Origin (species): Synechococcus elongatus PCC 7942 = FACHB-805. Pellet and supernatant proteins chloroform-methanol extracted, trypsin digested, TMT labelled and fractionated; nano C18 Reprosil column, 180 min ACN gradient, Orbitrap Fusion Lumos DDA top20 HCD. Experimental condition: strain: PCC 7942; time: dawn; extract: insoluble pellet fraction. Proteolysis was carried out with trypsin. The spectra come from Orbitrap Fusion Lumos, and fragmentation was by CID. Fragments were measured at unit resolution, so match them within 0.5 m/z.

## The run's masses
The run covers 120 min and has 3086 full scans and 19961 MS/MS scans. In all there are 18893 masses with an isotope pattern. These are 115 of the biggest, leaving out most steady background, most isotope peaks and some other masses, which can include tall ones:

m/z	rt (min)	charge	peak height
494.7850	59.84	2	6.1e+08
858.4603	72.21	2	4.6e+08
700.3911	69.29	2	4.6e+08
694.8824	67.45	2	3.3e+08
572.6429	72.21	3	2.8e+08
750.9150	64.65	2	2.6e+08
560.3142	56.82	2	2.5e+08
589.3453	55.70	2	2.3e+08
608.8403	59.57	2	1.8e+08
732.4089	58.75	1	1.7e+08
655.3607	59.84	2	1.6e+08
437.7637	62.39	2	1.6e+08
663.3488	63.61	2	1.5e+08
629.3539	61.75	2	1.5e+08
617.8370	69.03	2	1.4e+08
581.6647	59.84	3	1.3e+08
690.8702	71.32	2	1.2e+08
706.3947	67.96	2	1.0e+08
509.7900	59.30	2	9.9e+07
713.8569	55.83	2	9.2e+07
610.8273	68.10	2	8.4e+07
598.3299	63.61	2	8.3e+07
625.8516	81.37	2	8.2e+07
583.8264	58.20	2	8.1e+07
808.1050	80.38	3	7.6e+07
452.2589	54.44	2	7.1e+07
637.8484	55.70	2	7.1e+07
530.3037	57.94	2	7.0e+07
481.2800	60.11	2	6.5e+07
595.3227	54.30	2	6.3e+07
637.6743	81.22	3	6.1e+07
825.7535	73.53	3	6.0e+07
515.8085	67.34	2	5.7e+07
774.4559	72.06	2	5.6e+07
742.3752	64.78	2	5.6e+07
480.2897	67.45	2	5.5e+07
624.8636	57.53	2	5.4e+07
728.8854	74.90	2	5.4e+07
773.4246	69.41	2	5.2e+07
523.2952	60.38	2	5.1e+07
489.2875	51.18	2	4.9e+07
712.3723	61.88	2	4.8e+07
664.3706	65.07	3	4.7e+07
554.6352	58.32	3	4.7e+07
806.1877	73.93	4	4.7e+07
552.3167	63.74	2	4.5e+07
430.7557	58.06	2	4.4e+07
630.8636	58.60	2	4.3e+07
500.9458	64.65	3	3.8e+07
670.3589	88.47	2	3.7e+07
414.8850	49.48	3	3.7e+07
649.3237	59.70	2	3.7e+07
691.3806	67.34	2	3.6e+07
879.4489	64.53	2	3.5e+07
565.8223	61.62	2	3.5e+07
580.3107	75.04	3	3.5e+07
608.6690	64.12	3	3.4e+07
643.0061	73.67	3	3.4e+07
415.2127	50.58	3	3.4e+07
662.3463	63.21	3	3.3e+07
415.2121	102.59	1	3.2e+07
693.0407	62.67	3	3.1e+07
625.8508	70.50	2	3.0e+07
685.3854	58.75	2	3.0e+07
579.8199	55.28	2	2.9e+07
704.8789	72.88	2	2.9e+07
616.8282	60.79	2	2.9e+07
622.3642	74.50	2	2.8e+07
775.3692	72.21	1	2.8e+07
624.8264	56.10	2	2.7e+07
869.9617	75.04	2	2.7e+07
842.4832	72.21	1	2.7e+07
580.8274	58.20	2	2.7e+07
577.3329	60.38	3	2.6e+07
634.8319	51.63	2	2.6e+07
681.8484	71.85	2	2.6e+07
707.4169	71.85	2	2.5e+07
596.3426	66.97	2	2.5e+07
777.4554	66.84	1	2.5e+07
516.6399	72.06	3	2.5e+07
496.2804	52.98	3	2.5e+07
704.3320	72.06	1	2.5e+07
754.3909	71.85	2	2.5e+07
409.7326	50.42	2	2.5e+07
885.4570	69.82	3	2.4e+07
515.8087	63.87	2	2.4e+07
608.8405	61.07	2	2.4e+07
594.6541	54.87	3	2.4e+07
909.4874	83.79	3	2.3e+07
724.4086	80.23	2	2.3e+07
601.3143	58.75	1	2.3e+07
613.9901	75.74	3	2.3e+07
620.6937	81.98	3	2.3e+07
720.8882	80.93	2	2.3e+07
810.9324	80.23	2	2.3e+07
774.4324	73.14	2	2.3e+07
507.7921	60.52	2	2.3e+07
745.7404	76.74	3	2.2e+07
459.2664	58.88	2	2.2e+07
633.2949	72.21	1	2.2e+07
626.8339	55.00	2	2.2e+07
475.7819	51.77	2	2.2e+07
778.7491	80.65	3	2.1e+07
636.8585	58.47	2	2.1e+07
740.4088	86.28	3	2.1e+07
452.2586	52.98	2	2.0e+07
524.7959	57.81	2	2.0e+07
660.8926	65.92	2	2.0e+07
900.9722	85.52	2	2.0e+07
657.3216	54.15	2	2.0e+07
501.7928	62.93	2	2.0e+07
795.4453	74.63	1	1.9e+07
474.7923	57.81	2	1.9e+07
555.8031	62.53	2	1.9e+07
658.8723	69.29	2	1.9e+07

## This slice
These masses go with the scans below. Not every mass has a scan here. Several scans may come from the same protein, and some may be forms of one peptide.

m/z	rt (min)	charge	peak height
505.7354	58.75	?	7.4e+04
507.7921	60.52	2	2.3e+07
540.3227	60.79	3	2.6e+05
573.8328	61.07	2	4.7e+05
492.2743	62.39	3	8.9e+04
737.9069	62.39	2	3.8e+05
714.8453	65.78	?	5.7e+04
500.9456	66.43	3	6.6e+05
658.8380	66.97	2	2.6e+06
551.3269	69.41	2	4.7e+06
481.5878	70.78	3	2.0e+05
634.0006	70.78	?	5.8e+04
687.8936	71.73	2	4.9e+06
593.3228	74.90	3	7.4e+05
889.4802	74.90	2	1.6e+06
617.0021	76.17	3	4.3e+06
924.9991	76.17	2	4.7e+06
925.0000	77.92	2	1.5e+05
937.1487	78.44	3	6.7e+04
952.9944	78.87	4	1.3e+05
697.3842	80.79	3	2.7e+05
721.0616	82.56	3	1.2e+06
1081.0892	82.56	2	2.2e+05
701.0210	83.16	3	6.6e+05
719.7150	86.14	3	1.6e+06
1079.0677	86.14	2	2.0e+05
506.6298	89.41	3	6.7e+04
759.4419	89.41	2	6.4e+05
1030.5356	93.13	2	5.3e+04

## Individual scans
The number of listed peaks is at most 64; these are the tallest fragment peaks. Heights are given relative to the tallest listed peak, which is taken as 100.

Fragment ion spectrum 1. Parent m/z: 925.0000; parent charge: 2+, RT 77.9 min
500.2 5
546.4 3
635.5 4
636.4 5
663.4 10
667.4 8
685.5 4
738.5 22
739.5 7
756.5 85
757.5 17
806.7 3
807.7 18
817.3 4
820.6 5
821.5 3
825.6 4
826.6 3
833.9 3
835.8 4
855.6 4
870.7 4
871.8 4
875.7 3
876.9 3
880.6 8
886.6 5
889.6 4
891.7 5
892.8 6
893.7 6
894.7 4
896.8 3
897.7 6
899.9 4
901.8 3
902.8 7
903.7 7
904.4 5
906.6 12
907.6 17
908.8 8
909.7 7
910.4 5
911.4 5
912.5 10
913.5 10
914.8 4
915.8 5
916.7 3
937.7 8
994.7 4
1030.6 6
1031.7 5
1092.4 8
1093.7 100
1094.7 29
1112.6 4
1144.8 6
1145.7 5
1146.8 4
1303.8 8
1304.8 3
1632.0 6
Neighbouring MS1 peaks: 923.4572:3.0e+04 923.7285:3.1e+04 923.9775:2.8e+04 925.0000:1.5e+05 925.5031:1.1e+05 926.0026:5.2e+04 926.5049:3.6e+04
Candidates, best first:
1. [TMT6plex]-ETYNSLGVPIGATVQA	moderate, 80%
2. none of these	very weak, 20%
Source protein: Allophycocyanin beta chain (apcB, P06113), if the peptide is right
Peak annotations: y(6) (546.4) | y(8) (756.5) | y(9) (855.6) | y(10) (912.5) | b(6) (937.7) | b(7) (994.7) | b(8) (1093.7) | b(10) (1303.8) | b(14) (1632.0) | y(8)-H2O (738.5) | y(8) 13C (757.5) | b(10) 13C (1304.8)

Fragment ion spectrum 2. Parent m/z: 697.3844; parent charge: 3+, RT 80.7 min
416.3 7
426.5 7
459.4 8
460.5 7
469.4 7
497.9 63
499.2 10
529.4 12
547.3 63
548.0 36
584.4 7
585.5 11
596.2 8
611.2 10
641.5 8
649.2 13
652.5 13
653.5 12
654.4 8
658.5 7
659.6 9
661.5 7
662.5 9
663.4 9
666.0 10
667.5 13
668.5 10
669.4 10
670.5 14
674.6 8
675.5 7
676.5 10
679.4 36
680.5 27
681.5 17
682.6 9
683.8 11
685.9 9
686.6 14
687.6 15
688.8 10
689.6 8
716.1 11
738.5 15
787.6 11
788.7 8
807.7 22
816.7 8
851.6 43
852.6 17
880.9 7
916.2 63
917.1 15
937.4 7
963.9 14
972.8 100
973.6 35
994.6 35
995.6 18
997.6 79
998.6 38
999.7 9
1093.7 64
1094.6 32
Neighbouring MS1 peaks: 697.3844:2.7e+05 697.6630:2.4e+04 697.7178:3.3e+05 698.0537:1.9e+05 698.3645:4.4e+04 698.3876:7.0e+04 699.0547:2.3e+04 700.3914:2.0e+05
Candidates, best first:
1. [TMT6plex]-ETYNSLGVPIGATVQAIQ	strong, 85%
2. none of these	very weak, 15%
Source protein: Allophycocyanin beta chain (apcB, P06113)
Peak annotations: y(4) (459.4) | y(6) (659.6) | y(8) (787.6) | y(10) (997.6) | b(6) (937.4) | b(7) (994.6) | b(8) (1093.7) | b(9)²⁺ (596.2) | b(10)²⁺ (652.5) | b(14)²⁺ (816.7) | b(15)²⁺ (880.9) | b(16)²⁺ (916.2) | b(17)²⁺ (972.8) | y(6)-H2O (641.5) | b(7) 13C (995.6) | y(10) 13C (998.6) | b(8) 13C (1094.6)

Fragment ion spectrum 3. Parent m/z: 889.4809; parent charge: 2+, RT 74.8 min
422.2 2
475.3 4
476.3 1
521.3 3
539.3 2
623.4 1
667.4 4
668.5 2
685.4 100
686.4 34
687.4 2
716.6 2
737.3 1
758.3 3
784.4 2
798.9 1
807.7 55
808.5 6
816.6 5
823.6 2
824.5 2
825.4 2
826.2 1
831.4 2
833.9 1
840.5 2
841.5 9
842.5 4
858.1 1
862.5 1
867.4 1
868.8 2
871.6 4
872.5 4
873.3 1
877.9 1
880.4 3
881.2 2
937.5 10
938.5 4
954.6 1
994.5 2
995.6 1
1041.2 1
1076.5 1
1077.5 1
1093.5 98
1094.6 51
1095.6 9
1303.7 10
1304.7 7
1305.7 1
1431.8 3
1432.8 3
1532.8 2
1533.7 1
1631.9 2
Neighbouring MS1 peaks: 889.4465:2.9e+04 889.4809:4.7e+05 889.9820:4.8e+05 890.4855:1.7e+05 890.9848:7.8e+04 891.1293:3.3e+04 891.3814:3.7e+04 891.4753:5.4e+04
Relative to scan 2, this peptide measures about 312.18 Da lighter. Recurring here: scan 2's b(6), b(7) and b(8). Moved by the same mass: that scan's y(8) to 475.3 (y(5) here), y(10) to 685.4 (y(7) here).
Candidates, best first:
1. [TMT6plex]-ETYNSLGVPIGATVQ	very strong, 99%
Source protein: Allophycocyanin beta chain (apcB, P06113)
Peak annotations: y(5) (475.3) | y(7) (685.4) | y(9) (841.5) | b(6) (937.5) | b(7) (994.5) | b(8) (1093.5) | b(10) (1303.7) | b(12) (1431.8) | b(13) (1532.8) | b(14) (1631.9) | y(7)-H2O (667.4) | prec-H2O²⁺ (880.4) | y(5) 13C (476.3) | y(7)-H2O 13C (668.5) | y(7) 13C (686.4) | y(9) 13C (842.5) | b(6) 13C (938.5) | b(7) 13C (995.6) | b(8) 13C (1094.6) | b(10) 13C (1304.7) | b(12) 13C (1432.8) | b(13) 13C (1533.7)

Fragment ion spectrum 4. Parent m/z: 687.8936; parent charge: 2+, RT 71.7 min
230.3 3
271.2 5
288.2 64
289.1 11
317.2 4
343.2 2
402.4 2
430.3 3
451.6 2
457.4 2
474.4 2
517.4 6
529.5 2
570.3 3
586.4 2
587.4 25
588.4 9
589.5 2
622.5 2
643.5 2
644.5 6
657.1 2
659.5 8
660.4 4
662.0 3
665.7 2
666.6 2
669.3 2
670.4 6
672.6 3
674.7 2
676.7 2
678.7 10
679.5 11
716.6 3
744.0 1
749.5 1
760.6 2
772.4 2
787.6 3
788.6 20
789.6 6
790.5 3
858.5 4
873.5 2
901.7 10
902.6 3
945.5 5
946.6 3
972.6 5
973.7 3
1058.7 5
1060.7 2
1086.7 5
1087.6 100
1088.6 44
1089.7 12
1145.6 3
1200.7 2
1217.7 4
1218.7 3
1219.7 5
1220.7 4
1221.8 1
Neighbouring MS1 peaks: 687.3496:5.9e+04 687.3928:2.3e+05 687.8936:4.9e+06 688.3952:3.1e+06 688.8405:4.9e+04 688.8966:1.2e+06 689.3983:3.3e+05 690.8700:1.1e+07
Candidates, best first:
1. [TMT6plex]-SLSAAEIADLR	very strong, 99%
Source protein: Ferripyochelin binding protein (Synpcc7942_1961, Q31LS8)
Peak annotations: y(2) (288.2) | y(4) (474.4) | y(5) (587.4) | y(7) (787.6) | y(8) (858.5) | y(9) (945.5) | y(10) (1058.7) | b(1) (317.2) | b(2) (430.3) | b(3) (517.4) | b(4) (588.4) | b(5) (659.5) | b(6) (788.6) | b(7) (901.7) | b(8) (972.6) | b(9) (1087.6) | b(10) (1200.7) | y(2)-NH3 (271.2) | a(2) (402.4) | prec-H2O²⁺ (678.7) | b(4) 13C (589.5) | b(5) 13C (660.4) | b(6) 13C (789.6) | b(7) 13C (902.6) | y(9) 13C (946.6) | b(8) 13C (973.7) | b(9) 13C (1088.6)

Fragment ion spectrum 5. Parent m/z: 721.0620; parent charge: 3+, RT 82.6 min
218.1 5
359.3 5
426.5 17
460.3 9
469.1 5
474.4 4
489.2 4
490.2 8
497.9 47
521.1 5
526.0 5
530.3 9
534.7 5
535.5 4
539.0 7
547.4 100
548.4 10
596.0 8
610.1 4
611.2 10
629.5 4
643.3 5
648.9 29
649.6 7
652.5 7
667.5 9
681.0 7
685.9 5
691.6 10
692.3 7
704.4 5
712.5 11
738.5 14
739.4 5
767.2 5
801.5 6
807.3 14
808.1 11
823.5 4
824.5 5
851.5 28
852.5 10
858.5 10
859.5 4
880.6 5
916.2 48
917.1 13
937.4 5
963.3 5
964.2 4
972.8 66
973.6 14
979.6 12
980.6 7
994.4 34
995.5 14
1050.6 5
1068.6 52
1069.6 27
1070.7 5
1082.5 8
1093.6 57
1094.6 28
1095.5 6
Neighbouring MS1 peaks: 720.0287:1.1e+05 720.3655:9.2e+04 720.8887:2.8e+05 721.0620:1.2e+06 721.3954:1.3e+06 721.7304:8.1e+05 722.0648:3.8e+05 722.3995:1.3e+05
Against scan 2, the neutral mass is about 71.03 Da heavier. The peaks in common include that scan's b(6), b(7), b(8), b(9)²⁺, b(10)²⁺, b(15)²⁺, b(16)²⁺ and b(17)²⁺. Moved by the same mass: scan 2's y(4) to 530.3 (y(5) here), y(8) to 858.5 (y(9) here), y(10) to 1068.6 (y(11) here).
Candidates, best first:
1. [TMT6plex]-ETYNSLGVPIGATVQAIQA	very strong, 99%
Source protein: Allophycocyanin beta chain (apcB, P06113)
Peak annotations: y(2) (218.1) | y(5) (530.3) | y(6) (629.5) | y(8) (801.5) | y(9) (858.5) | y(11) (1068.6) | b(1) (359.3) | b(2) (460.3) | b(5) (824.5) | b(6) (937.4) | b(7) (994.4) | b(7)²⁺ (497.9) | b(8) (1093.6) | b(8)²⁺ (547.4) | b(9)²⁺ (596.0) | b(10)²⁺ (652.5) | b(11)²⁺ (681.0) | b(15)²⁺ (880.6) | b(16)²⁺ (916.2) | b(17)²⁺ (972.8) | y(7)-H2O (712.5) | y(11)-H2O (1050.6) | b(5)-NH3 or b(14)-H2O²⁺ (807.3) | y(9) 13C (859.5) | b(7) 13C (995.5) | y(11) 13C (1069.6) | b(8) 13C (1094.6)

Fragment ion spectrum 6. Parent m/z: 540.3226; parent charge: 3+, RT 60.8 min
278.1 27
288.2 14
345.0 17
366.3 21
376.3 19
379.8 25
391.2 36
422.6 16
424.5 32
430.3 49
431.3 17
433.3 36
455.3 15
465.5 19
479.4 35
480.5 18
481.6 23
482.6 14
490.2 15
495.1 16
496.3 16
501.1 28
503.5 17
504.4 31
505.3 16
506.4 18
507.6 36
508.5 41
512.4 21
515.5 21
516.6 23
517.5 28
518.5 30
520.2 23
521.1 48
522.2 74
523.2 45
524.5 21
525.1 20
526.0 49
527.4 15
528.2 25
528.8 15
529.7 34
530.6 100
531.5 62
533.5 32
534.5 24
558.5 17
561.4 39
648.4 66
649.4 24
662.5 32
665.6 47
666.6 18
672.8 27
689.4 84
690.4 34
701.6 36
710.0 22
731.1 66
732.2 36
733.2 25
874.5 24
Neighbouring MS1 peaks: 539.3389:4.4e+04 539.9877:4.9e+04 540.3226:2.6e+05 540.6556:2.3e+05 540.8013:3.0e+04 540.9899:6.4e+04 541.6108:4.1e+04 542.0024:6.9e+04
Candidates, best first:
1. [TMT6plex]-SREELLTGAGK[TMT6plex]	very strong, 99%
Source protein: NADH-quinone oxidoreductase subunit J (Synpcc7942_1345, Q31NJ4)
Peak annotations: y(1) (376.3) | y(2) (433.3) | y(3) (504.4) | y(4) (561.4) | y(5) (662.5) | b(4)²⁺ (366.3) | b(6)²⁺ (479.4) | b(7)²⁺ (529.7) | b(8)²⁺ (558.5) | b(2)-H2O (455.3)

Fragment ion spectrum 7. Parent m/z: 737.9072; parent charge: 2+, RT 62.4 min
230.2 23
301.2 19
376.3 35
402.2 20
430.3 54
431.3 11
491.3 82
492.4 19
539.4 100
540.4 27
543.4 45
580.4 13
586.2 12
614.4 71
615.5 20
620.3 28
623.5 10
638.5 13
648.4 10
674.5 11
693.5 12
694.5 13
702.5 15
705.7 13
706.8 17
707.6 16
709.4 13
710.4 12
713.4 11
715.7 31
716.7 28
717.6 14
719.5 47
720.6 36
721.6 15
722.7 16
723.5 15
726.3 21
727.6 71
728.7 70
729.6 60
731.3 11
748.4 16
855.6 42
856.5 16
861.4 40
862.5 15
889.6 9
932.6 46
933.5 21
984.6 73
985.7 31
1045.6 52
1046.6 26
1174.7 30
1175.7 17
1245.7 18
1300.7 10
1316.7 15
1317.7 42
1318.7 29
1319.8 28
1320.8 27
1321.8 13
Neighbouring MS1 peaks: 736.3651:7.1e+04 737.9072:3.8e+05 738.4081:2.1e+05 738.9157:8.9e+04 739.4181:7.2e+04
Candidates, best first:
1. [TMT6plex]-AELALQESQTR	very strong, 99%
Source protein: Diguanylate cyclase/phosphodiesterase with PAS/PAC and GAF sensor(S) (Synpcc7942_1158, Q31P31)
Peak annotations: y(4) (491.3) | y(5) (620.3) | y(6) (748.4) | y(7) (861.4) | y(8) (932.6) | y(9) (1045.6) | y(10) (1174.7) | b(1) (301.2) | b(2) (430.3) | b(3) (543.4) | b(4) (614.4) | b(5) (727.6) | b(6) (855.6) | b(7) (984.6) | b(10) (1300.7) | b(5)-H2O (709.4) | y(4) 13C (492.4) | b(4) 13C (615.5) | b(6) 13C (856.5) | y(7) 13C (862.5) | y(8) 13C (933.5) | b(7) 13C (985.7) | y(9) 13C (1046.6) | y(10) 13C (1175.7)

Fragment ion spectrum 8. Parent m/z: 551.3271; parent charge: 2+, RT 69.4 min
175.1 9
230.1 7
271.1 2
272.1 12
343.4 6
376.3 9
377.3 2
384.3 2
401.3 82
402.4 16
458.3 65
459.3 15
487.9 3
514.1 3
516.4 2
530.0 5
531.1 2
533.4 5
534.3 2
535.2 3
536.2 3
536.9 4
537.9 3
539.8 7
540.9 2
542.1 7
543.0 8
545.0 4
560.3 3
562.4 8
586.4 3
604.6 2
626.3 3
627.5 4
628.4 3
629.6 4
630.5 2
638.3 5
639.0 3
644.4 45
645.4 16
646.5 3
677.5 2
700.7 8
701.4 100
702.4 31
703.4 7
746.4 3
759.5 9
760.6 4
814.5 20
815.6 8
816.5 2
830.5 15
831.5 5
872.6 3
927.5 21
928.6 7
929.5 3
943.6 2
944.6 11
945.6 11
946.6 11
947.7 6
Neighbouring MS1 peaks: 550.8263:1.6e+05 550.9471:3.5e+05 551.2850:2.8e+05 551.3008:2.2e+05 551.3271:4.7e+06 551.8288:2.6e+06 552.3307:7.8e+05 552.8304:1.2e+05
Candidates, best first:
1. [TMT6plex]-LDQDILR	very strong, 99%
Source protein: Transcription antitermination protein NusB (nusB, Q8GIR7)
Peak annotations: y(1) (175.1) | y(3) (401.3) | y(4) (516.4) | y(5) (644.4) | y(6) (759.5) | b(1) (343.4) | b(2) (458.3) | b(3) (586.4) | b(4) (701.4) | b(5) (814.5) | b(6) (927.5) | y(2)-NH3 (271.1) | y(3)-NH3 (384.3) | y(5)-H2O (626.3) | y(5)-NH3 (627.5) | y(3) 13C (402.4) | b(2) 13C (459.3) | y(5) 13C (645.4) | b(4) 13C (702.4) | y(6) 13C (760.6) | b(5) 13C (815.6) | b(6) 13C (928.6)

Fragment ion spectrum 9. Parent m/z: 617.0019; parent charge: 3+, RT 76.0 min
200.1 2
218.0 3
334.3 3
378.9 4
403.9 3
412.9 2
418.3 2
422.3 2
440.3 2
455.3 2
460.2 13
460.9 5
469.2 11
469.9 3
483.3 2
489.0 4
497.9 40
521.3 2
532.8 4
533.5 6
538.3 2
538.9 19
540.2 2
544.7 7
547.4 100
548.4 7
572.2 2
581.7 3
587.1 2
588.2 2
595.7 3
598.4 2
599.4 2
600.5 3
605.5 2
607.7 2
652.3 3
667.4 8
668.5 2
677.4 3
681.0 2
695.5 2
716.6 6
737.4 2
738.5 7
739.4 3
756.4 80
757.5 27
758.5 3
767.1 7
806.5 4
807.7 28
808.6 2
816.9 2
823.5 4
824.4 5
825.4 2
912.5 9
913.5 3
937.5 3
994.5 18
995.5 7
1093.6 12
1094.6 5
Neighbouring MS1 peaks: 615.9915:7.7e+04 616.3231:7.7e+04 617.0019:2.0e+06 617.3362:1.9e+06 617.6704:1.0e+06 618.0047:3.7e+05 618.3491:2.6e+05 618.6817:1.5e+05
Relative to scan 3, this peptide measures about 71.04 Da heavier. Shared peaks include that scan's b(6), b(7) and b(8). Shifted by that mass: scan 3's y(7) to 756.4 (y(8) here), y(9) to 912.5 (y(10) here).
Candidates, best first:
1. [TMT6plex]-ETYNSLGVPIGATVQA	very strong, 99%
Source protein: Allophycocyanin beta chain (apcB, P06113)
Peak annotations: y(2) (218.0) | y(4) (418.3) | y(8) (756.4) | y(10) (912.5) | b(2) (460.2) | b(5) (824.4) | b(6) (937.5) | b(6)²⁺ (469.2) | b(7) (994.5) | b(7)²⁺ (497.9) | b(8) (1093.6) | b(8)²⁺ (547.4) | b(10)²⁺ (652.3) | b(11)²⁺ (681.0) | b(13)²⁺ (767.1) | b(8)-H2O²⁺ (538.3) | b(14)-H2O²⁺ (807.7) | y(8) 13C (757.5) | b(5) 13C (825.4) | y(10) 13C (913.5) | b(7) 13C (995.5)

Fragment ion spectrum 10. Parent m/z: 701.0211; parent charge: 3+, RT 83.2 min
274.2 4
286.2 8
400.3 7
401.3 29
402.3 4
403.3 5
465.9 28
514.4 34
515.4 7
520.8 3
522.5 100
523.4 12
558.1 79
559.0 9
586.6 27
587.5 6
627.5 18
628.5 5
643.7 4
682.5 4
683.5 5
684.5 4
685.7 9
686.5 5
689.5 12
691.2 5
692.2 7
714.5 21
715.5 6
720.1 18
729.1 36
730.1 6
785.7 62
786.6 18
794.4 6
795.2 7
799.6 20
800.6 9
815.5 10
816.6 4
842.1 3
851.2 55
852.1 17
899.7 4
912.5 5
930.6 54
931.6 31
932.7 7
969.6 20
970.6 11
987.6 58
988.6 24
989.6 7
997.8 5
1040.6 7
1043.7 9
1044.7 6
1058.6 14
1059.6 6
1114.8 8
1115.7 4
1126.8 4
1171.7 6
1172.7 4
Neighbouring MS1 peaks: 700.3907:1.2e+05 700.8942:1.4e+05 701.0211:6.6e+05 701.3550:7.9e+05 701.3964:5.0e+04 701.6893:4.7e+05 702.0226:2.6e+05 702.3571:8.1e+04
Candidates, best first:
1. [TMT6plex]-YATYAMLAGDTSILD[Dehydrated]ER	weak, 45%
2. [TMT6plex]-YATYAMLAGDTSILDE[Dehydrated]R	weak, 40%
3. none of these	very weak, 15%
Source protein: Allophycocyanin beta chain (apcB, P06113)
Peak annotations for the leading candidate: y(3) (401.3) | y(4) (514.4) | y(5) (627.5) | y(6) (714.5) | y(7) (815.5) | y(8)²⁺ (465.9) | y(9) (987.6) | y(10) (1058.6) | b(5) (799.6) | b(7) (1043.7) | b(7)²⁺ (522.5) | b(8) (1114.8) | b(8)²⁺ (558.1) | b(13)²⁺ (794.4) | b(14)²⁺ (851.2) | b(15)²⁺ (899.7) | y(2)-H2O (286.2) | y(9)-H2O (969.6) | y(10)-H2O (1040.6) | b(12)-H2O²⁺ (729.1) | b(13)-H2O²⁺ (785.7) | b(14)-H2O²⁺ (842.1) | y(11)²⁺ or b(9)²⁺ (586.6) | y(8) or b(6) (930.6) | y(3) 13C (402.3) | y(4) 13C (515.4) | y(5) 13C (628.5) | y(6) 13C (715.5) | b(5) 13C (800.6) | y(7) 13C (816.6) | y(9)-H2O 13C (970.6) | y(9) 13C (988.6) | b(7) 13C (1044.7) | y(10) 13C (1059.6) | b(8) 13C (1115.7)

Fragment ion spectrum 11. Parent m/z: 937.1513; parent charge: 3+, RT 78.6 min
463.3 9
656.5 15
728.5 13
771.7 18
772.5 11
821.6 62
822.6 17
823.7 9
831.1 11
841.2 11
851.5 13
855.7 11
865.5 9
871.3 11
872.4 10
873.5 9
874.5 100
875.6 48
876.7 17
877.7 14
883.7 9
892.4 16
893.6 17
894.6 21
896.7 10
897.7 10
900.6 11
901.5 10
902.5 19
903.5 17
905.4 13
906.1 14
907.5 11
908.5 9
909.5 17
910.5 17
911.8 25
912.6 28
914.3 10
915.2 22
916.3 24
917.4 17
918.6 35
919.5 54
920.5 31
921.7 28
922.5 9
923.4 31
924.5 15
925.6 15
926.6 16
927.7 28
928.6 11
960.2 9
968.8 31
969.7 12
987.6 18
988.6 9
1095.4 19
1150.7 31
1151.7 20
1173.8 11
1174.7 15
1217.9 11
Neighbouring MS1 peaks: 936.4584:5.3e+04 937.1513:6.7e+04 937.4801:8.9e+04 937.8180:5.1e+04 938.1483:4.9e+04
Candidates, best first:
1. [TMT6plex]-YSNGTVDESFSGSVYLPSNLSK[TMT6plex]	strong, 90%
Source protein: Uncharacterized protein (Synpcc7942_0318, Q31RG9)
Peak annotations: y(2) (463.3) | y(6) (874.5) | y(7) (987.6) | y(8) (1150.7) | b(6) (851.5) | b(8) (1095.4) | b(16)²⁺ (968.8) | b(21)²⁺ (1217.9) | b(14)-H2O²⁺ (821.6) | y(6) 13C (875.6) | y(7) 13C (988.6) | y(8) 13C (1151.7)

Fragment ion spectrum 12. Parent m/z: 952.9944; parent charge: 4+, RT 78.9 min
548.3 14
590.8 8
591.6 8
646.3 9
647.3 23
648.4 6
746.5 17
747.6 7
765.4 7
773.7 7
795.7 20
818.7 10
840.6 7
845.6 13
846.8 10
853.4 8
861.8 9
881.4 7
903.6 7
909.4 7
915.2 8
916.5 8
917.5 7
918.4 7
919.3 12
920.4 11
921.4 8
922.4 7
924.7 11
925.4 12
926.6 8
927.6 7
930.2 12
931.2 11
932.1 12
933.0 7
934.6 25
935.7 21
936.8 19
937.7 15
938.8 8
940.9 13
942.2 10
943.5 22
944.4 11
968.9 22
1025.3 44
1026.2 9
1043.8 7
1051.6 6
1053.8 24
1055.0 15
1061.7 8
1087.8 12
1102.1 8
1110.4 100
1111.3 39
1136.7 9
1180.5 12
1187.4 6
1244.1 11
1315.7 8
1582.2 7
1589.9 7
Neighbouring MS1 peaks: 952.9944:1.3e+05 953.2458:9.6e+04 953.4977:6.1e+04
Candidates, best first:
1. [TMT6plex]-NHTPTASIEPVSTASN[Deamidated]VIGLPGLSSSSEVVVM[Oxidation]EPR	moderate, 75%
2. [TMT6plex]-NHTPTASIEPVSTASN[Deamidated]VIGLPGLSSSSEVVVMEP[Oxidation]R	very weak, 10%
Source protein: Cell division protein SepF (sepF, Q31LI0)
Peak annotations for the leading candidate: y(4) (548.3) | y(5) (647.3) | y(6) (746.5) | y(7) (845.6) | y(9) (1061.7) | y(15) (1589.9) | y(15)²⁺ (795.7) | y(21)²⁺ (1087.8) | b(8) (1051.6) | b(9) (1180.5) | b(9)²⁺ (590.8) | b(14)²⁺ (818.7) | b(18)²⁺ (1025.3) | b(20)²⁺ (1110.4) | b(23)²⁺ (1244.1) | b(30)²⁺ (1582.2) | y(5) 13C (648.4) | y(6) 13C (747.6)

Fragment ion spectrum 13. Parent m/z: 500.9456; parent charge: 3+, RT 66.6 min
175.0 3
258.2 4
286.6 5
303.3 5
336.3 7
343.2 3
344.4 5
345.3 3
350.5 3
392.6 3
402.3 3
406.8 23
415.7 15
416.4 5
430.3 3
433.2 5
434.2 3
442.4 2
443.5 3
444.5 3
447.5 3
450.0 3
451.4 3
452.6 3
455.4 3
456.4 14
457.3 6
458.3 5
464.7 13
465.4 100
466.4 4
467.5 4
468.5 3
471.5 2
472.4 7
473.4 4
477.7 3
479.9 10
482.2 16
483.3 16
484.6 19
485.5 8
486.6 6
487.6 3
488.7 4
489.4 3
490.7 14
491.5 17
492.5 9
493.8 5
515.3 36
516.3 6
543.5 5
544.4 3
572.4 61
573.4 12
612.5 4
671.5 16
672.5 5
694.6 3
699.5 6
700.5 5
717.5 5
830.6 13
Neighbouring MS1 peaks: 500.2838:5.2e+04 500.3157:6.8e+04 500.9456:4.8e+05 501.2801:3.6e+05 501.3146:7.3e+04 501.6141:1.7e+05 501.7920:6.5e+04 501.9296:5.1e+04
Candidates, best first:
1. [TMT6plex]-EVTASLVGPDAGR	very strong, 99%
Source protein: Allophycocyanin beta chain (apcB, P06113)
Peak annotations: y(3) (303.3) | y(5) (515.3) | y(6) (572.4) | y(7) (671.5) | y(7)²⁺ (336.3) | b(5) (717.5) | b(6) (830.6) | b(6)²⁺ (415.7) | b(7)²⁺ (465.4) | b(5)-H2O (699.5) | b(6)-H2O²⁺ (406.8) | b(7)-H2O²⁺ (456.4) | a(2) (430.3) | y(5) 13C (516.3) | y(6) 13C (573.4) | y(7) 13C (672.5)

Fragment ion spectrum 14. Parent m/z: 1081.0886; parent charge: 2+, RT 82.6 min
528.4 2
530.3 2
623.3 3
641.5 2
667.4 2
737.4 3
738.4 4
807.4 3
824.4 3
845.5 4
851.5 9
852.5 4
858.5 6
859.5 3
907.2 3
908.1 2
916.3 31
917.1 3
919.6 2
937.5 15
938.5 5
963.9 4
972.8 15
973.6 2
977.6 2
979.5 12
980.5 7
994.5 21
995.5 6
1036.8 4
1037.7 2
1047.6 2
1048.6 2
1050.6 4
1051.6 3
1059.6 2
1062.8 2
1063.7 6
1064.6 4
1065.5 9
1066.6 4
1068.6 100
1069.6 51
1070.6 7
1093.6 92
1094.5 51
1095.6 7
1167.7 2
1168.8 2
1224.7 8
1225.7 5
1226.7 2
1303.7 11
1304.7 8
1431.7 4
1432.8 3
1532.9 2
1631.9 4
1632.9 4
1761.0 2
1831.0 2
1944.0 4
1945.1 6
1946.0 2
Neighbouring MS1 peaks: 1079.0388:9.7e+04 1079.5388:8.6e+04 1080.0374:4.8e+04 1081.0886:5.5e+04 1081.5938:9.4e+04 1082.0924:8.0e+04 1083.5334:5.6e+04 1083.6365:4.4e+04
Same neutral mass as scan 5, at another charge and at about the same time. The peaks in common include that scan's b(5), b(6), b(7), b(8), y(5), y(9) and y(11).
Candidates, best first:
1. [TMT6plex]-ETYNSLGVPIGATVQAIQA	very strong, 99%
Source protein: Allophycocyanin beta chain (apcB, P06113)
Peak annotations: y(5) (530.3) | y(9) (858.5) | y(11) (1068.6) | y(12) (1167.7) | y(13) (1224.7) | b(3) (623.3) | b(4) (737.4) | b(5) (824.4) | b(6) (937.5) | b(7) (994.5) | b(8) (1093.6) | b(10) (1303.7) | b(12) (1431.7) | b(13) (1532.9) | b(14) (1631.9) | b(16) (1831.0) | b(17) (1944.0) | y(11)-H2O (1050.6) | b(5)-NH3 (807.4) | b(7)-NH3 (977.6) | a(8) (1065.5) | y(9) 13C (859.5) | b(6) 13C (938.5) | b(7) 13C (995.5) | y(11) 13C (1069.6) | b(8) 13C (1094.5) | y(12) 13C (1168.8) | y(13) 13C (1225.7) | b(10) 13C (1304.7) | b(12) 13C (1432.8) | b(14) 13C (1632.9) | b(17) 13C (1945.1)

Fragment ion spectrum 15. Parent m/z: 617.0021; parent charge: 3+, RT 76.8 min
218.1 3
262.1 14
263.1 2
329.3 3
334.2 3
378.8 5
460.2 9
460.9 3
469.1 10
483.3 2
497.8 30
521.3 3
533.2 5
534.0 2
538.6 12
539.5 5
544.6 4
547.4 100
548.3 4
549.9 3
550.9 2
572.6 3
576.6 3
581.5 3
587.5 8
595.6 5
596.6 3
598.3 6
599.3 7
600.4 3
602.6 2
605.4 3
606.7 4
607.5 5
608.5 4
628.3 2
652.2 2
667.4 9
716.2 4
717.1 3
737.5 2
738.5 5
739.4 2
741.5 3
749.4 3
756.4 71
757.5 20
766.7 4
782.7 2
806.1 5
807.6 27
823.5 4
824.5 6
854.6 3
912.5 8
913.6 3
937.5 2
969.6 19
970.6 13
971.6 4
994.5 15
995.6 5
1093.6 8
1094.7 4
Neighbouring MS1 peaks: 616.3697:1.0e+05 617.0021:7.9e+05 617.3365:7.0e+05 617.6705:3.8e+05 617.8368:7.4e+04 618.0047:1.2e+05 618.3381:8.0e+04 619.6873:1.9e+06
The same precursor as scan 9. Shared peaks include scan 9's b(6), b(7), b(7)²⁺, b(8), b(8)²⁺, y(2), y(8) and y(10).
Candidates, best first:
1. [TMT6plex]-ETYNSLGVPIGATVQA	strong, 90%
Source protein: Allophycocyanin beta chain (apcB, P06113)
Peak annotations: y(2) (218.1) | y(8) (756.4) | y(10) (912.5) | b(2) (460.2) | b(4) (737.5) | b(5) (824.5) | b(6) (937.5) | b(7) (994.5) | b(7)²⁺ (497.8) | b(8) (1093.6) | b(8)²⁺ (547.4) | y(8)-H2O (738.5) | b(14)-H2O²⁺ (807.6) | y(8) 13C (757.5) | y(10) 13C (913.6) | b(7) 13C (995.6)

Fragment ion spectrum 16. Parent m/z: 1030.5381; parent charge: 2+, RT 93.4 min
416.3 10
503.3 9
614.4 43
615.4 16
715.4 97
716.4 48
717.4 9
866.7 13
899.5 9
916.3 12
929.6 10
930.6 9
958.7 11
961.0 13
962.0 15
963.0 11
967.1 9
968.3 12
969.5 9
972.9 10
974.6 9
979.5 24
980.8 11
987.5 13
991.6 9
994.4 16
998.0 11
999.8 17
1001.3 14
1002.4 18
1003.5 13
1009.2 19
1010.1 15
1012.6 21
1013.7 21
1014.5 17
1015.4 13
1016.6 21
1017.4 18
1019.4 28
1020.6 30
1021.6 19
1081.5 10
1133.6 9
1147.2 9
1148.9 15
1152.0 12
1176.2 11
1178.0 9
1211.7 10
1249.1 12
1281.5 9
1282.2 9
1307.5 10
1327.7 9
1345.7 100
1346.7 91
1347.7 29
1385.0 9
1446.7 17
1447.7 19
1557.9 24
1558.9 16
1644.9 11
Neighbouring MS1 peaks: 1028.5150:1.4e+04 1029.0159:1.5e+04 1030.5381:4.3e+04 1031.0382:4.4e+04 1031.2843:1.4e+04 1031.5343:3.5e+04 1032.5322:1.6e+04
Candidates, best first:
1. [TMT6plex]-WSPDPATYIAN[Deamidated]ALSPAR	moderate, 65%
2. none of these	very weak, 35%
Source protein: Transcription termination/antitermination protein NusA (nusA, Q31LL7), if the peptide is right
Peak annotations: y(6) (614.4) | y(13) (1345.7) | y(15) (1557.9) | y(16) (1644.9) | b(1) (416.3) | b(2) (503.3) | b(4) (715.4) | b(11) (1446.7) | y(13)-H2O (1327.7) | y(6) 13C (615.4) | b(4) 13C (716.4) | y(13) 13C (1346.7) | b(11) 13C (1447.7) | y(15) 13C (1558.9)

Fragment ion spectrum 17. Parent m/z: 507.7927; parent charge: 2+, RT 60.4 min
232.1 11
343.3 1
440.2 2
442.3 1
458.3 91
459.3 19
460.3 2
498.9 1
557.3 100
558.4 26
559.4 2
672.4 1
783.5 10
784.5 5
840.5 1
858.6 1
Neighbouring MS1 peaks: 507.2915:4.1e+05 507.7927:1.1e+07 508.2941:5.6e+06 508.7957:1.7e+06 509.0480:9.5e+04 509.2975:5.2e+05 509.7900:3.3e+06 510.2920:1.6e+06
Candidates, best first:
1. [TMT6plex]-LVDPEGR	very strong, 99%
Source protein: Transcription termination/antitermination protein NusA (nusA, Q31LL7)
Peak annotations: y(2) (232.1) | y(4) (458.3) | y(6) (672.4) | b(1) (343.3) | b(2) (442.3) | b(3) (557.3) | b(5) (783.5) | b(6) (840.5) | y(4)-H2O (440.2) | y(4) 13C (459.3) | b(3) 13C (558.4) | b(5) 13C (784.5)

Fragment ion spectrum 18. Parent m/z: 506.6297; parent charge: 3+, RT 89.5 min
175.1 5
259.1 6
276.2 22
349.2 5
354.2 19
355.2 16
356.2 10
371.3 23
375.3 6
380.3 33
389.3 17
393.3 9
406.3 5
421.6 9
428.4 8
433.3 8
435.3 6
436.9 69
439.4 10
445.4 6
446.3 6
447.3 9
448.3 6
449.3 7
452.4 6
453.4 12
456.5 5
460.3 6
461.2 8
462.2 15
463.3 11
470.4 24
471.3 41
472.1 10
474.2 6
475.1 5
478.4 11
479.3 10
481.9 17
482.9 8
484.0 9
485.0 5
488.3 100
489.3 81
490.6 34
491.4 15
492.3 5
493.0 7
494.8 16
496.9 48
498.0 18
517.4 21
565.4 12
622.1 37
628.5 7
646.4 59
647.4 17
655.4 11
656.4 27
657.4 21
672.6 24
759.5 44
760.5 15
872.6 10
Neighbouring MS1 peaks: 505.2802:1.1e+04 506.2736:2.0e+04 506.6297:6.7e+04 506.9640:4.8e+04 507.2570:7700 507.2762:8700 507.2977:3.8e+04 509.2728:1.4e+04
Candidates, best first:
1. [TMT6plex]-DVTTLIEQITR	very strong, 99%
Source protein: Diguanylate cyclase/phosphodiesterase with PAS/PAC and GAF sensor(S) (Synpcc7942_1158, Q31P31)
Peak annotations: y(1) (175.1) | y(2) (276.2) | y(3) (389.3) | y(4) (517.4) | b(8)²⁺ (565.4) | b(9)²⁺ (622.1) | b(10)²⁺ (672.6) | y(6)²⁺ or b(5)²⁺ (380.3) | y(7)²⁺ or b(6)²⁺ (436.9) | y(5) or b(4) (646.4) | y(6) or b(5) (759.5) | y(7) or b(6) (872.6)

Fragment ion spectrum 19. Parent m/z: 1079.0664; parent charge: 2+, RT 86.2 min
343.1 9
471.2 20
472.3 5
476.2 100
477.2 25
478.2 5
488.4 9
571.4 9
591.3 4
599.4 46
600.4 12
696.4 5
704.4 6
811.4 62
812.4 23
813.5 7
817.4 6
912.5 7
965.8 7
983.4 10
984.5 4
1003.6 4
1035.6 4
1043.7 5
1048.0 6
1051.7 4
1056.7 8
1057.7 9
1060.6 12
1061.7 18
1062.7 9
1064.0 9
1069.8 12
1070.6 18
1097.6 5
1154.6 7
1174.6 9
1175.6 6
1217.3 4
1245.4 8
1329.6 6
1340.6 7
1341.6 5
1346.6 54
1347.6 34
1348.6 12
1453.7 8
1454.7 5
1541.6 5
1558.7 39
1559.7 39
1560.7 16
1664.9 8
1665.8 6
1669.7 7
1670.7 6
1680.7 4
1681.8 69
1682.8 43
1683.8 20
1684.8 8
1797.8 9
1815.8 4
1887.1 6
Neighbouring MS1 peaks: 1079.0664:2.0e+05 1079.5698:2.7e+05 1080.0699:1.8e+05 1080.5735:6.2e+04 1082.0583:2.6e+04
Candidates, best first:
1. [TMT6plex]-LQQPDTANGWILDGFPR	very strong, 99%
Source protein: Adenylate kinase (adk, Q31L26)
Peak annotations: y(4) (476.2) | y(5) (591.3) | y(6) (704.4) | y(7) (817.4) | y(8) (1003.6) | y(9) (1060.6) | y(10) (1174.6) | y(11) (1245.4) | y(12) (1346.6) | y(14) (1558.7) | b(1) (343.1) | b(2) (471.2) | b(3) (599.4) | b(4) (696.4) | b(5) (811.4) | b(6) (912.5) | b(7) (983.4) | b(8) (1097.6) | b(9) (1154.6) | b(10) (1340.6) | b(11) (1453.7) | b(13) (1681.8) | y(12)-NH3 (1329.6) | y(14)-NH3 (1541.6) | y(15)-NH3 (1669.7) | y(16)-NH3 (1797.8) | b(13)-NH3 (1664.9) | a(3) (571.4) | prec-H2O²⁺ (1069.8) | b(2) 13C (472.3) | y(4) 13C (477.2) | b(3) 13C (600.4) | b(5) 13C (812.4) | b(7) 13C (984.5) | y(10) 13C (1175.6) | b(10) 13C (1341.6) | y(12) 13C (1347.6) | b(11) 13C (1454.7) | y(14) 13C (1559.7) | b(13)-NH3 13C (1665.8) | y(15)-NH3 13C (1670.7) | b(13) 13C (1682.8)

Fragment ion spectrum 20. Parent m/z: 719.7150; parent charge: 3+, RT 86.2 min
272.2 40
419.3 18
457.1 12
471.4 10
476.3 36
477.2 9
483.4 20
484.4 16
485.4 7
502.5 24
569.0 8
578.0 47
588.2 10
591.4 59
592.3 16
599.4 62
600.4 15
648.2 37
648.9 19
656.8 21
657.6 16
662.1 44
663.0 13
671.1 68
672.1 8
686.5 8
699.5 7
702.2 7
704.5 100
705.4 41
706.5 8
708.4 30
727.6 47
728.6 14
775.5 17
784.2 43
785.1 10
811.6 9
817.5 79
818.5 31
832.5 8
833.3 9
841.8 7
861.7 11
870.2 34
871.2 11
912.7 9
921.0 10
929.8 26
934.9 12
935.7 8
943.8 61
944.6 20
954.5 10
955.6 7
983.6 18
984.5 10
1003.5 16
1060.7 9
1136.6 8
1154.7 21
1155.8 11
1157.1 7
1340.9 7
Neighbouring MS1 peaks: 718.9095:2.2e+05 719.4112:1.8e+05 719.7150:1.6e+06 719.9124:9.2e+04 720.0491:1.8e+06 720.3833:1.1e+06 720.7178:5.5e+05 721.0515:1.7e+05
Same neutral mass as scan 19, at another charge and at about the same time. The peaks in common include that scan's b(9), b(10), y(4), y(5), y(6), y(7), y(8) and y(9).
Candidates, best first:
1. [TMT6plex]-LQQPDTANGWILDGFPR	very strong, 99%
Source protein: Adenylate kinase (adk, Q31L26)
Peak annotations: y(2) (272.2) | y(3) (419.3) | y(4) (476.3) | y(5) (591.4) | y(6) (704.5) | y(7) (817.5) | y(8) (1003.5) | y(8)²⁺ (502.5) | y(9) (1060.7) | y(10)²⁺ (588.2) | b(2) (471.4) | b(3) (599.4) | b(5) (811.6) | b(6) (912.7) | b(6)²⁺ (457.1) | b(7) (983.6) | b(9) (1154.7) | b(9)²⁺ (578.0) | b(10) (1340.9) | b(10)²⁺ (671.1) | b(11)²⁺ (727.6) | b(12)²⁺ (784.2) | b(13)²⁺ (841.8) | b(14)²⁺ (870.2) | b(15)²⁺ (943.8) | y(6)-H2O (686.5) | b(9)-H2O (1136.6) | b(9)-H2O²⁺ (569.0) | b(10)-H2O²⁺ (662.1) | b(13)-H2O²⁺ (832.5) | y(4) 13C (477.2) | y(5) 13C (592.3) | b(3) 13C (600.4) | y(6) 13C (705.4) | y(7) 13C (818.5) | b(7) 13C (984.5) | b(9) 13C (1155.8)

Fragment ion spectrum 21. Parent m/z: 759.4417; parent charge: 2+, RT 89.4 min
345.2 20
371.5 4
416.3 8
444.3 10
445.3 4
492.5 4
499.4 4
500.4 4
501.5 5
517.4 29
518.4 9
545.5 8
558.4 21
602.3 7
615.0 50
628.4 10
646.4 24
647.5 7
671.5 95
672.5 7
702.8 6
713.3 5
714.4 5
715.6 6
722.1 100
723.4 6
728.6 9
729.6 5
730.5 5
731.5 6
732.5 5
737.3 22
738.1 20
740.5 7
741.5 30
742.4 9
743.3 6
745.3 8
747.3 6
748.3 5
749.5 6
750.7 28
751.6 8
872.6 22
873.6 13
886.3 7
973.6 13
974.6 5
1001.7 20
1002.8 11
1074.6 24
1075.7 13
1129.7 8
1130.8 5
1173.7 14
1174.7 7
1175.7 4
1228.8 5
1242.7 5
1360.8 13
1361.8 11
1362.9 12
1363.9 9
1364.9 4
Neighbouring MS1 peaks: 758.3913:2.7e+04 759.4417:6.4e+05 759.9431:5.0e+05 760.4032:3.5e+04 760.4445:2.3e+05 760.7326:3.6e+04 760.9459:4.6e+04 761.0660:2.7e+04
Candidates, best first:
1. [TMT6plex]-DVTTLIEQITR	very strong, 99%
Source protein: Diguanylate cyclase/phosphodiesterase with PAS/PAC and GAF sensor(S) (Synpcc7942_1158, Q31P31)
Peak annotations: y(8) (973.6) | y(9) (1074.6) | y(10) (1173.7) | b(1) (345.2) | b(2) (444.3) | b(3) (545.5) | b(7) (1001.7) | b(8) (1129.7) | b(9) (1242.7) | y(4)-H2O (499.4) | b(5)-H2O (741.5) | a(2) (416.3) | a(5) (731.5) | y(4) or a(3) (517.4) | b(4)-H2O or y(5)-H2O (628.4) | b(4) or y(5) (646.4) | y(7) or b(6) (872.6) | prec-H2O²⁺ (750.7) | y(8) 13C (974.6) | b(7) 13C (1002.8) | y(9) 13C (1075.7) | b(8) 13C (1130.8) | y(10) 13C (1174.7)

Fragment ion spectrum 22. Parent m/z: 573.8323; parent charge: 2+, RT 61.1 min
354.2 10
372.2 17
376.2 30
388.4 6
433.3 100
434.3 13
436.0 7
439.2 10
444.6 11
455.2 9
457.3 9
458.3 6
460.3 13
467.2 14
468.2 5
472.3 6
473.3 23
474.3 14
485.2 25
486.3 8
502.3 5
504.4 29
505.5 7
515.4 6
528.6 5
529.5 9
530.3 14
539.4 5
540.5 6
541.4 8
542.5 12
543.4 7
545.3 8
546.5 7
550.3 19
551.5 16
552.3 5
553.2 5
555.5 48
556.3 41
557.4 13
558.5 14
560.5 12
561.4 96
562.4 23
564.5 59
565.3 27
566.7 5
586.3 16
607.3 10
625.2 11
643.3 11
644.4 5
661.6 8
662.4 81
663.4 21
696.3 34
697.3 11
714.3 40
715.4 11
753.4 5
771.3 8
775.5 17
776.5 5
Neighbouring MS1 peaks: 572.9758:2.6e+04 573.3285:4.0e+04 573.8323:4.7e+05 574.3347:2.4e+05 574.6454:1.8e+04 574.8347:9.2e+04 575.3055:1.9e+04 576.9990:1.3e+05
Against scan 6, this peptide measures about 472.30 Da lighter. Recurring here: scan 6's y(1), y(2), y(3), y(4) and y(5).
Candidates, best first:
1. EELLTGAGK[TMT6plex]	very strong, 99%
Source protein: NADH-quinone oxidoreductase subunit J (Synpcc7942_1345, Q31NJ4)
Peak annotations: y(1) (376.2) | y(2) (433.3) | y(3) (504.4) | y(4) (561.4) | y(5) (662.4) | y(6) (775.5) | b(3) (372.2) | b(4) (485.2) | b(5) (586.3) | b(6) (643.3) | b(7) (714.3) | b(8) (771.3) | b(3)-H2O (354.2) | b(7)-H2O (696.3) | b(8)-H2O (753.4) | prec-H2O²⁺ (564.5) | y(2) 13C (434.3) | y(3) 13C (505.5) | y(4) 13C (562.4) | y(5) 13C (663.4) | b(7)-H2O 13C (697.3) | b(7) 13C (715.4) | y(6) 13C (776.5)

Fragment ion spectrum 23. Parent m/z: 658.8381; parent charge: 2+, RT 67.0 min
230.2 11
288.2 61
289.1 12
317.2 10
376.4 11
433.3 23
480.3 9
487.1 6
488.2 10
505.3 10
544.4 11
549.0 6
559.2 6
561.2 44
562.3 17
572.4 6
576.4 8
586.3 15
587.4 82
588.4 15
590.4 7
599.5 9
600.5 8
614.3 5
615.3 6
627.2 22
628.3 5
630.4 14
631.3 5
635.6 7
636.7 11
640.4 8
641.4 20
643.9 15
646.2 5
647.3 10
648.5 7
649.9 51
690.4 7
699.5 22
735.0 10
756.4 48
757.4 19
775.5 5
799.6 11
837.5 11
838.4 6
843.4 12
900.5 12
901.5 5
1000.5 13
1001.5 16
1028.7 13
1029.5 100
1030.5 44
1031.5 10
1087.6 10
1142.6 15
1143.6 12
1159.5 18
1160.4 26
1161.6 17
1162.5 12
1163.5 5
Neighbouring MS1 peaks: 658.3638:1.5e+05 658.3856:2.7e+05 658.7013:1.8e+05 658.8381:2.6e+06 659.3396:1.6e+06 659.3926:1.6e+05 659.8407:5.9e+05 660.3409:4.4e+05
Candidates, best first:
1. [TMT6plex]-SYFQ[Deamidated]SGELR	very strong, 99%
Source protein: Allophycocyanin beta chain (apcB, P06113)
Peak annotations: y(2) (288.2) | y(5) (561.2) | y(6) (690.4) | y(7) (837.5) | y(8) (1000.5) | b(1) (317.2) | b(2) (480.3) | b(3) (627.2) | b(4) (756.4) | b(5) (843.4) | b(6) (900.5) | b(7) (1029.5) | b(8) (1142.6) | a(7) (1001.5) | prec-H2O²⁺ (649.9) | y(5) 13C (562.3) | b(3) 13C (628.3) | b(4) 13C (757.4) | y(7) 13C (838.4) | b(6) 13C (901.5) | b(7) 13C (1030.5) | b(8) 13C (1143.6)

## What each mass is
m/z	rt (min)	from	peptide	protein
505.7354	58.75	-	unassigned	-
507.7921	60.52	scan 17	[TMT6plex]-LVDPEGR	nusA
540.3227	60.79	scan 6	[TMT6plex]-SREELLTGAGK[TMT6plex]	NADH-quinone oxidoreductase subunit J (Q31NJ4)
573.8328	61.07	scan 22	EELLTGAGK[TMT6plex]	NADH-quinone oxidoreductase subunit J (Q31NJ4)
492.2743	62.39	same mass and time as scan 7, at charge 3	[TMT6plex]-AELALQESQTR	Diguanylate cyclase/phosphodiesterase with PAS/PAC and GAF sensor(S) (Q31P31)
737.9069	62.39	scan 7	[TMT6plex]-AELALQESQTR	Diguanylate cyclase/phosphodiesterase with PAS/PAC and GAF sensor(S) (Q31P31)
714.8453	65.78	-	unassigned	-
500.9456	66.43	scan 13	[TMT6plex]-EVTASLVGPDAGR	apcB
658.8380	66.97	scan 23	[TMT6plex]-SYFQ[Deamidated]SGELR	apcB
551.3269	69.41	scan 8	[TMT6plex]-LDQDILR	nusB
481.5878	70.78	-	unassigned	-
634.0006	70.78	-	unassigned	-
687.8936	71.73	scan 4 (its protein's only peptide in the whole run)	[TMT6plex]-SLSAAEIADLR	Ferripyochelin binding protein (Q31LS8) (rests on one peptide)
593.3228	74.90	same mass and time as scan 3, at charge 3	[TMT6plex]-ETYNSLGVPIGATVQ	apcB
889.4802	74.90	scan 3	[TMT6plex]-ETYNSLGVPIGATVQ	apcB
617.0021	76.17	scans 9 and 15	[TMT6plex]-ETYNSLGVPIGATVQA	apcB
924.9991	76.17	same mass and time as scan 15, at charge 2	[TMT6plex]-ETYNSLGVPIGATVQA	apcB
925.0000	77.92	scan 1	[TMT6plex]-ETYNSLGVPIGATVQA (uncertain)	apcB, if the peptide is right
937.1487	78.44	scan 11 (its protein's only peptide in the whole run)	[TMT6plex]-YSNGTVDESFSGSVYLPSNLSK[TMT6plex]	Uncharacterized protein (Q31RG9) (rests on one peptide)
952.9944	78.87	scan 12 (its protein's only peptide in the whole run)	[TMT6plex]-NHTPTASIEPVSTASN[Deamidated]VIGLPGLSSSSEVVVM[Oxidation]EPR (site uncertain)	sepF (rests on one peptide)
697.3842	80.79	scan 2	[TMT6plex]-ETYNSLGVPIGATVQAIQ	apcB
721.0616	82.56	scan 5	[TMT6plex]-ETYNSLGVPIGATVQAIQA	apcB
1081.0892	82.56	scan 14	[TMT6plex]-ETYNSLGVPIGATVQAIQA	apcB
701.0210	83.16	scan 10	[TMT6plex]-YATYAMLAGDTSILD[Dehydrated]ER (site uncertain)	apcB
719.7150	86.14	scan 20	[TMT6plex]-LQQPDTANGWILDGFPR	adk
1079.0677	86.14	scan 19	[TMT6plex]-LQQPDTANGWILDGFPR	adk
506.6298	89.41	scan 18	[TMT6plex]-DVTTLIEQITR	Diguanylate cyclase/phosphodiesterase with PAS/PAC and GAF sensor(S) (Q31P31)
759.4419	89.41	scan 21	[TMT6plex]-DVTTLIEQITR	Diguanylate cyclase/phosphodiesterase with PAS/PAC and GAF sensor(S) (Q31P31)
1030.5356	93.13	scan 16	[TMT6plex]-WSPDPATYIAN[Deamidated]ALSPAR (uncertain)	nusA, if the peptide is right

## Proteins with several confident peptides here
- Scans 2, 3, 5, 9, 10, 13, 14, 15 and 23: 7 peptides of Allophycocyanin beta chain (apcB, P06113). These scans cover residues 29-37, 91-107, 114-132 and 135-147 of its 161 residues. Scan 1 may belong here too.
- Scans 6 and 22: 2 peptides of NADH-quinone oxidoreductase subunit J (Synpcc7942_1345, Q31NJ4). These scans cover residues 190-200 of its 201 residues.
- Scans 7, 18 and 21: 2 peptides of Diguanylate cyclase/phosphodiesterase with PAS/PAC and GAF sensor(S) (Synpcc7942_1158, Q31P31). These scans cover residues 170-180 and 354-364 of its 1047 residues.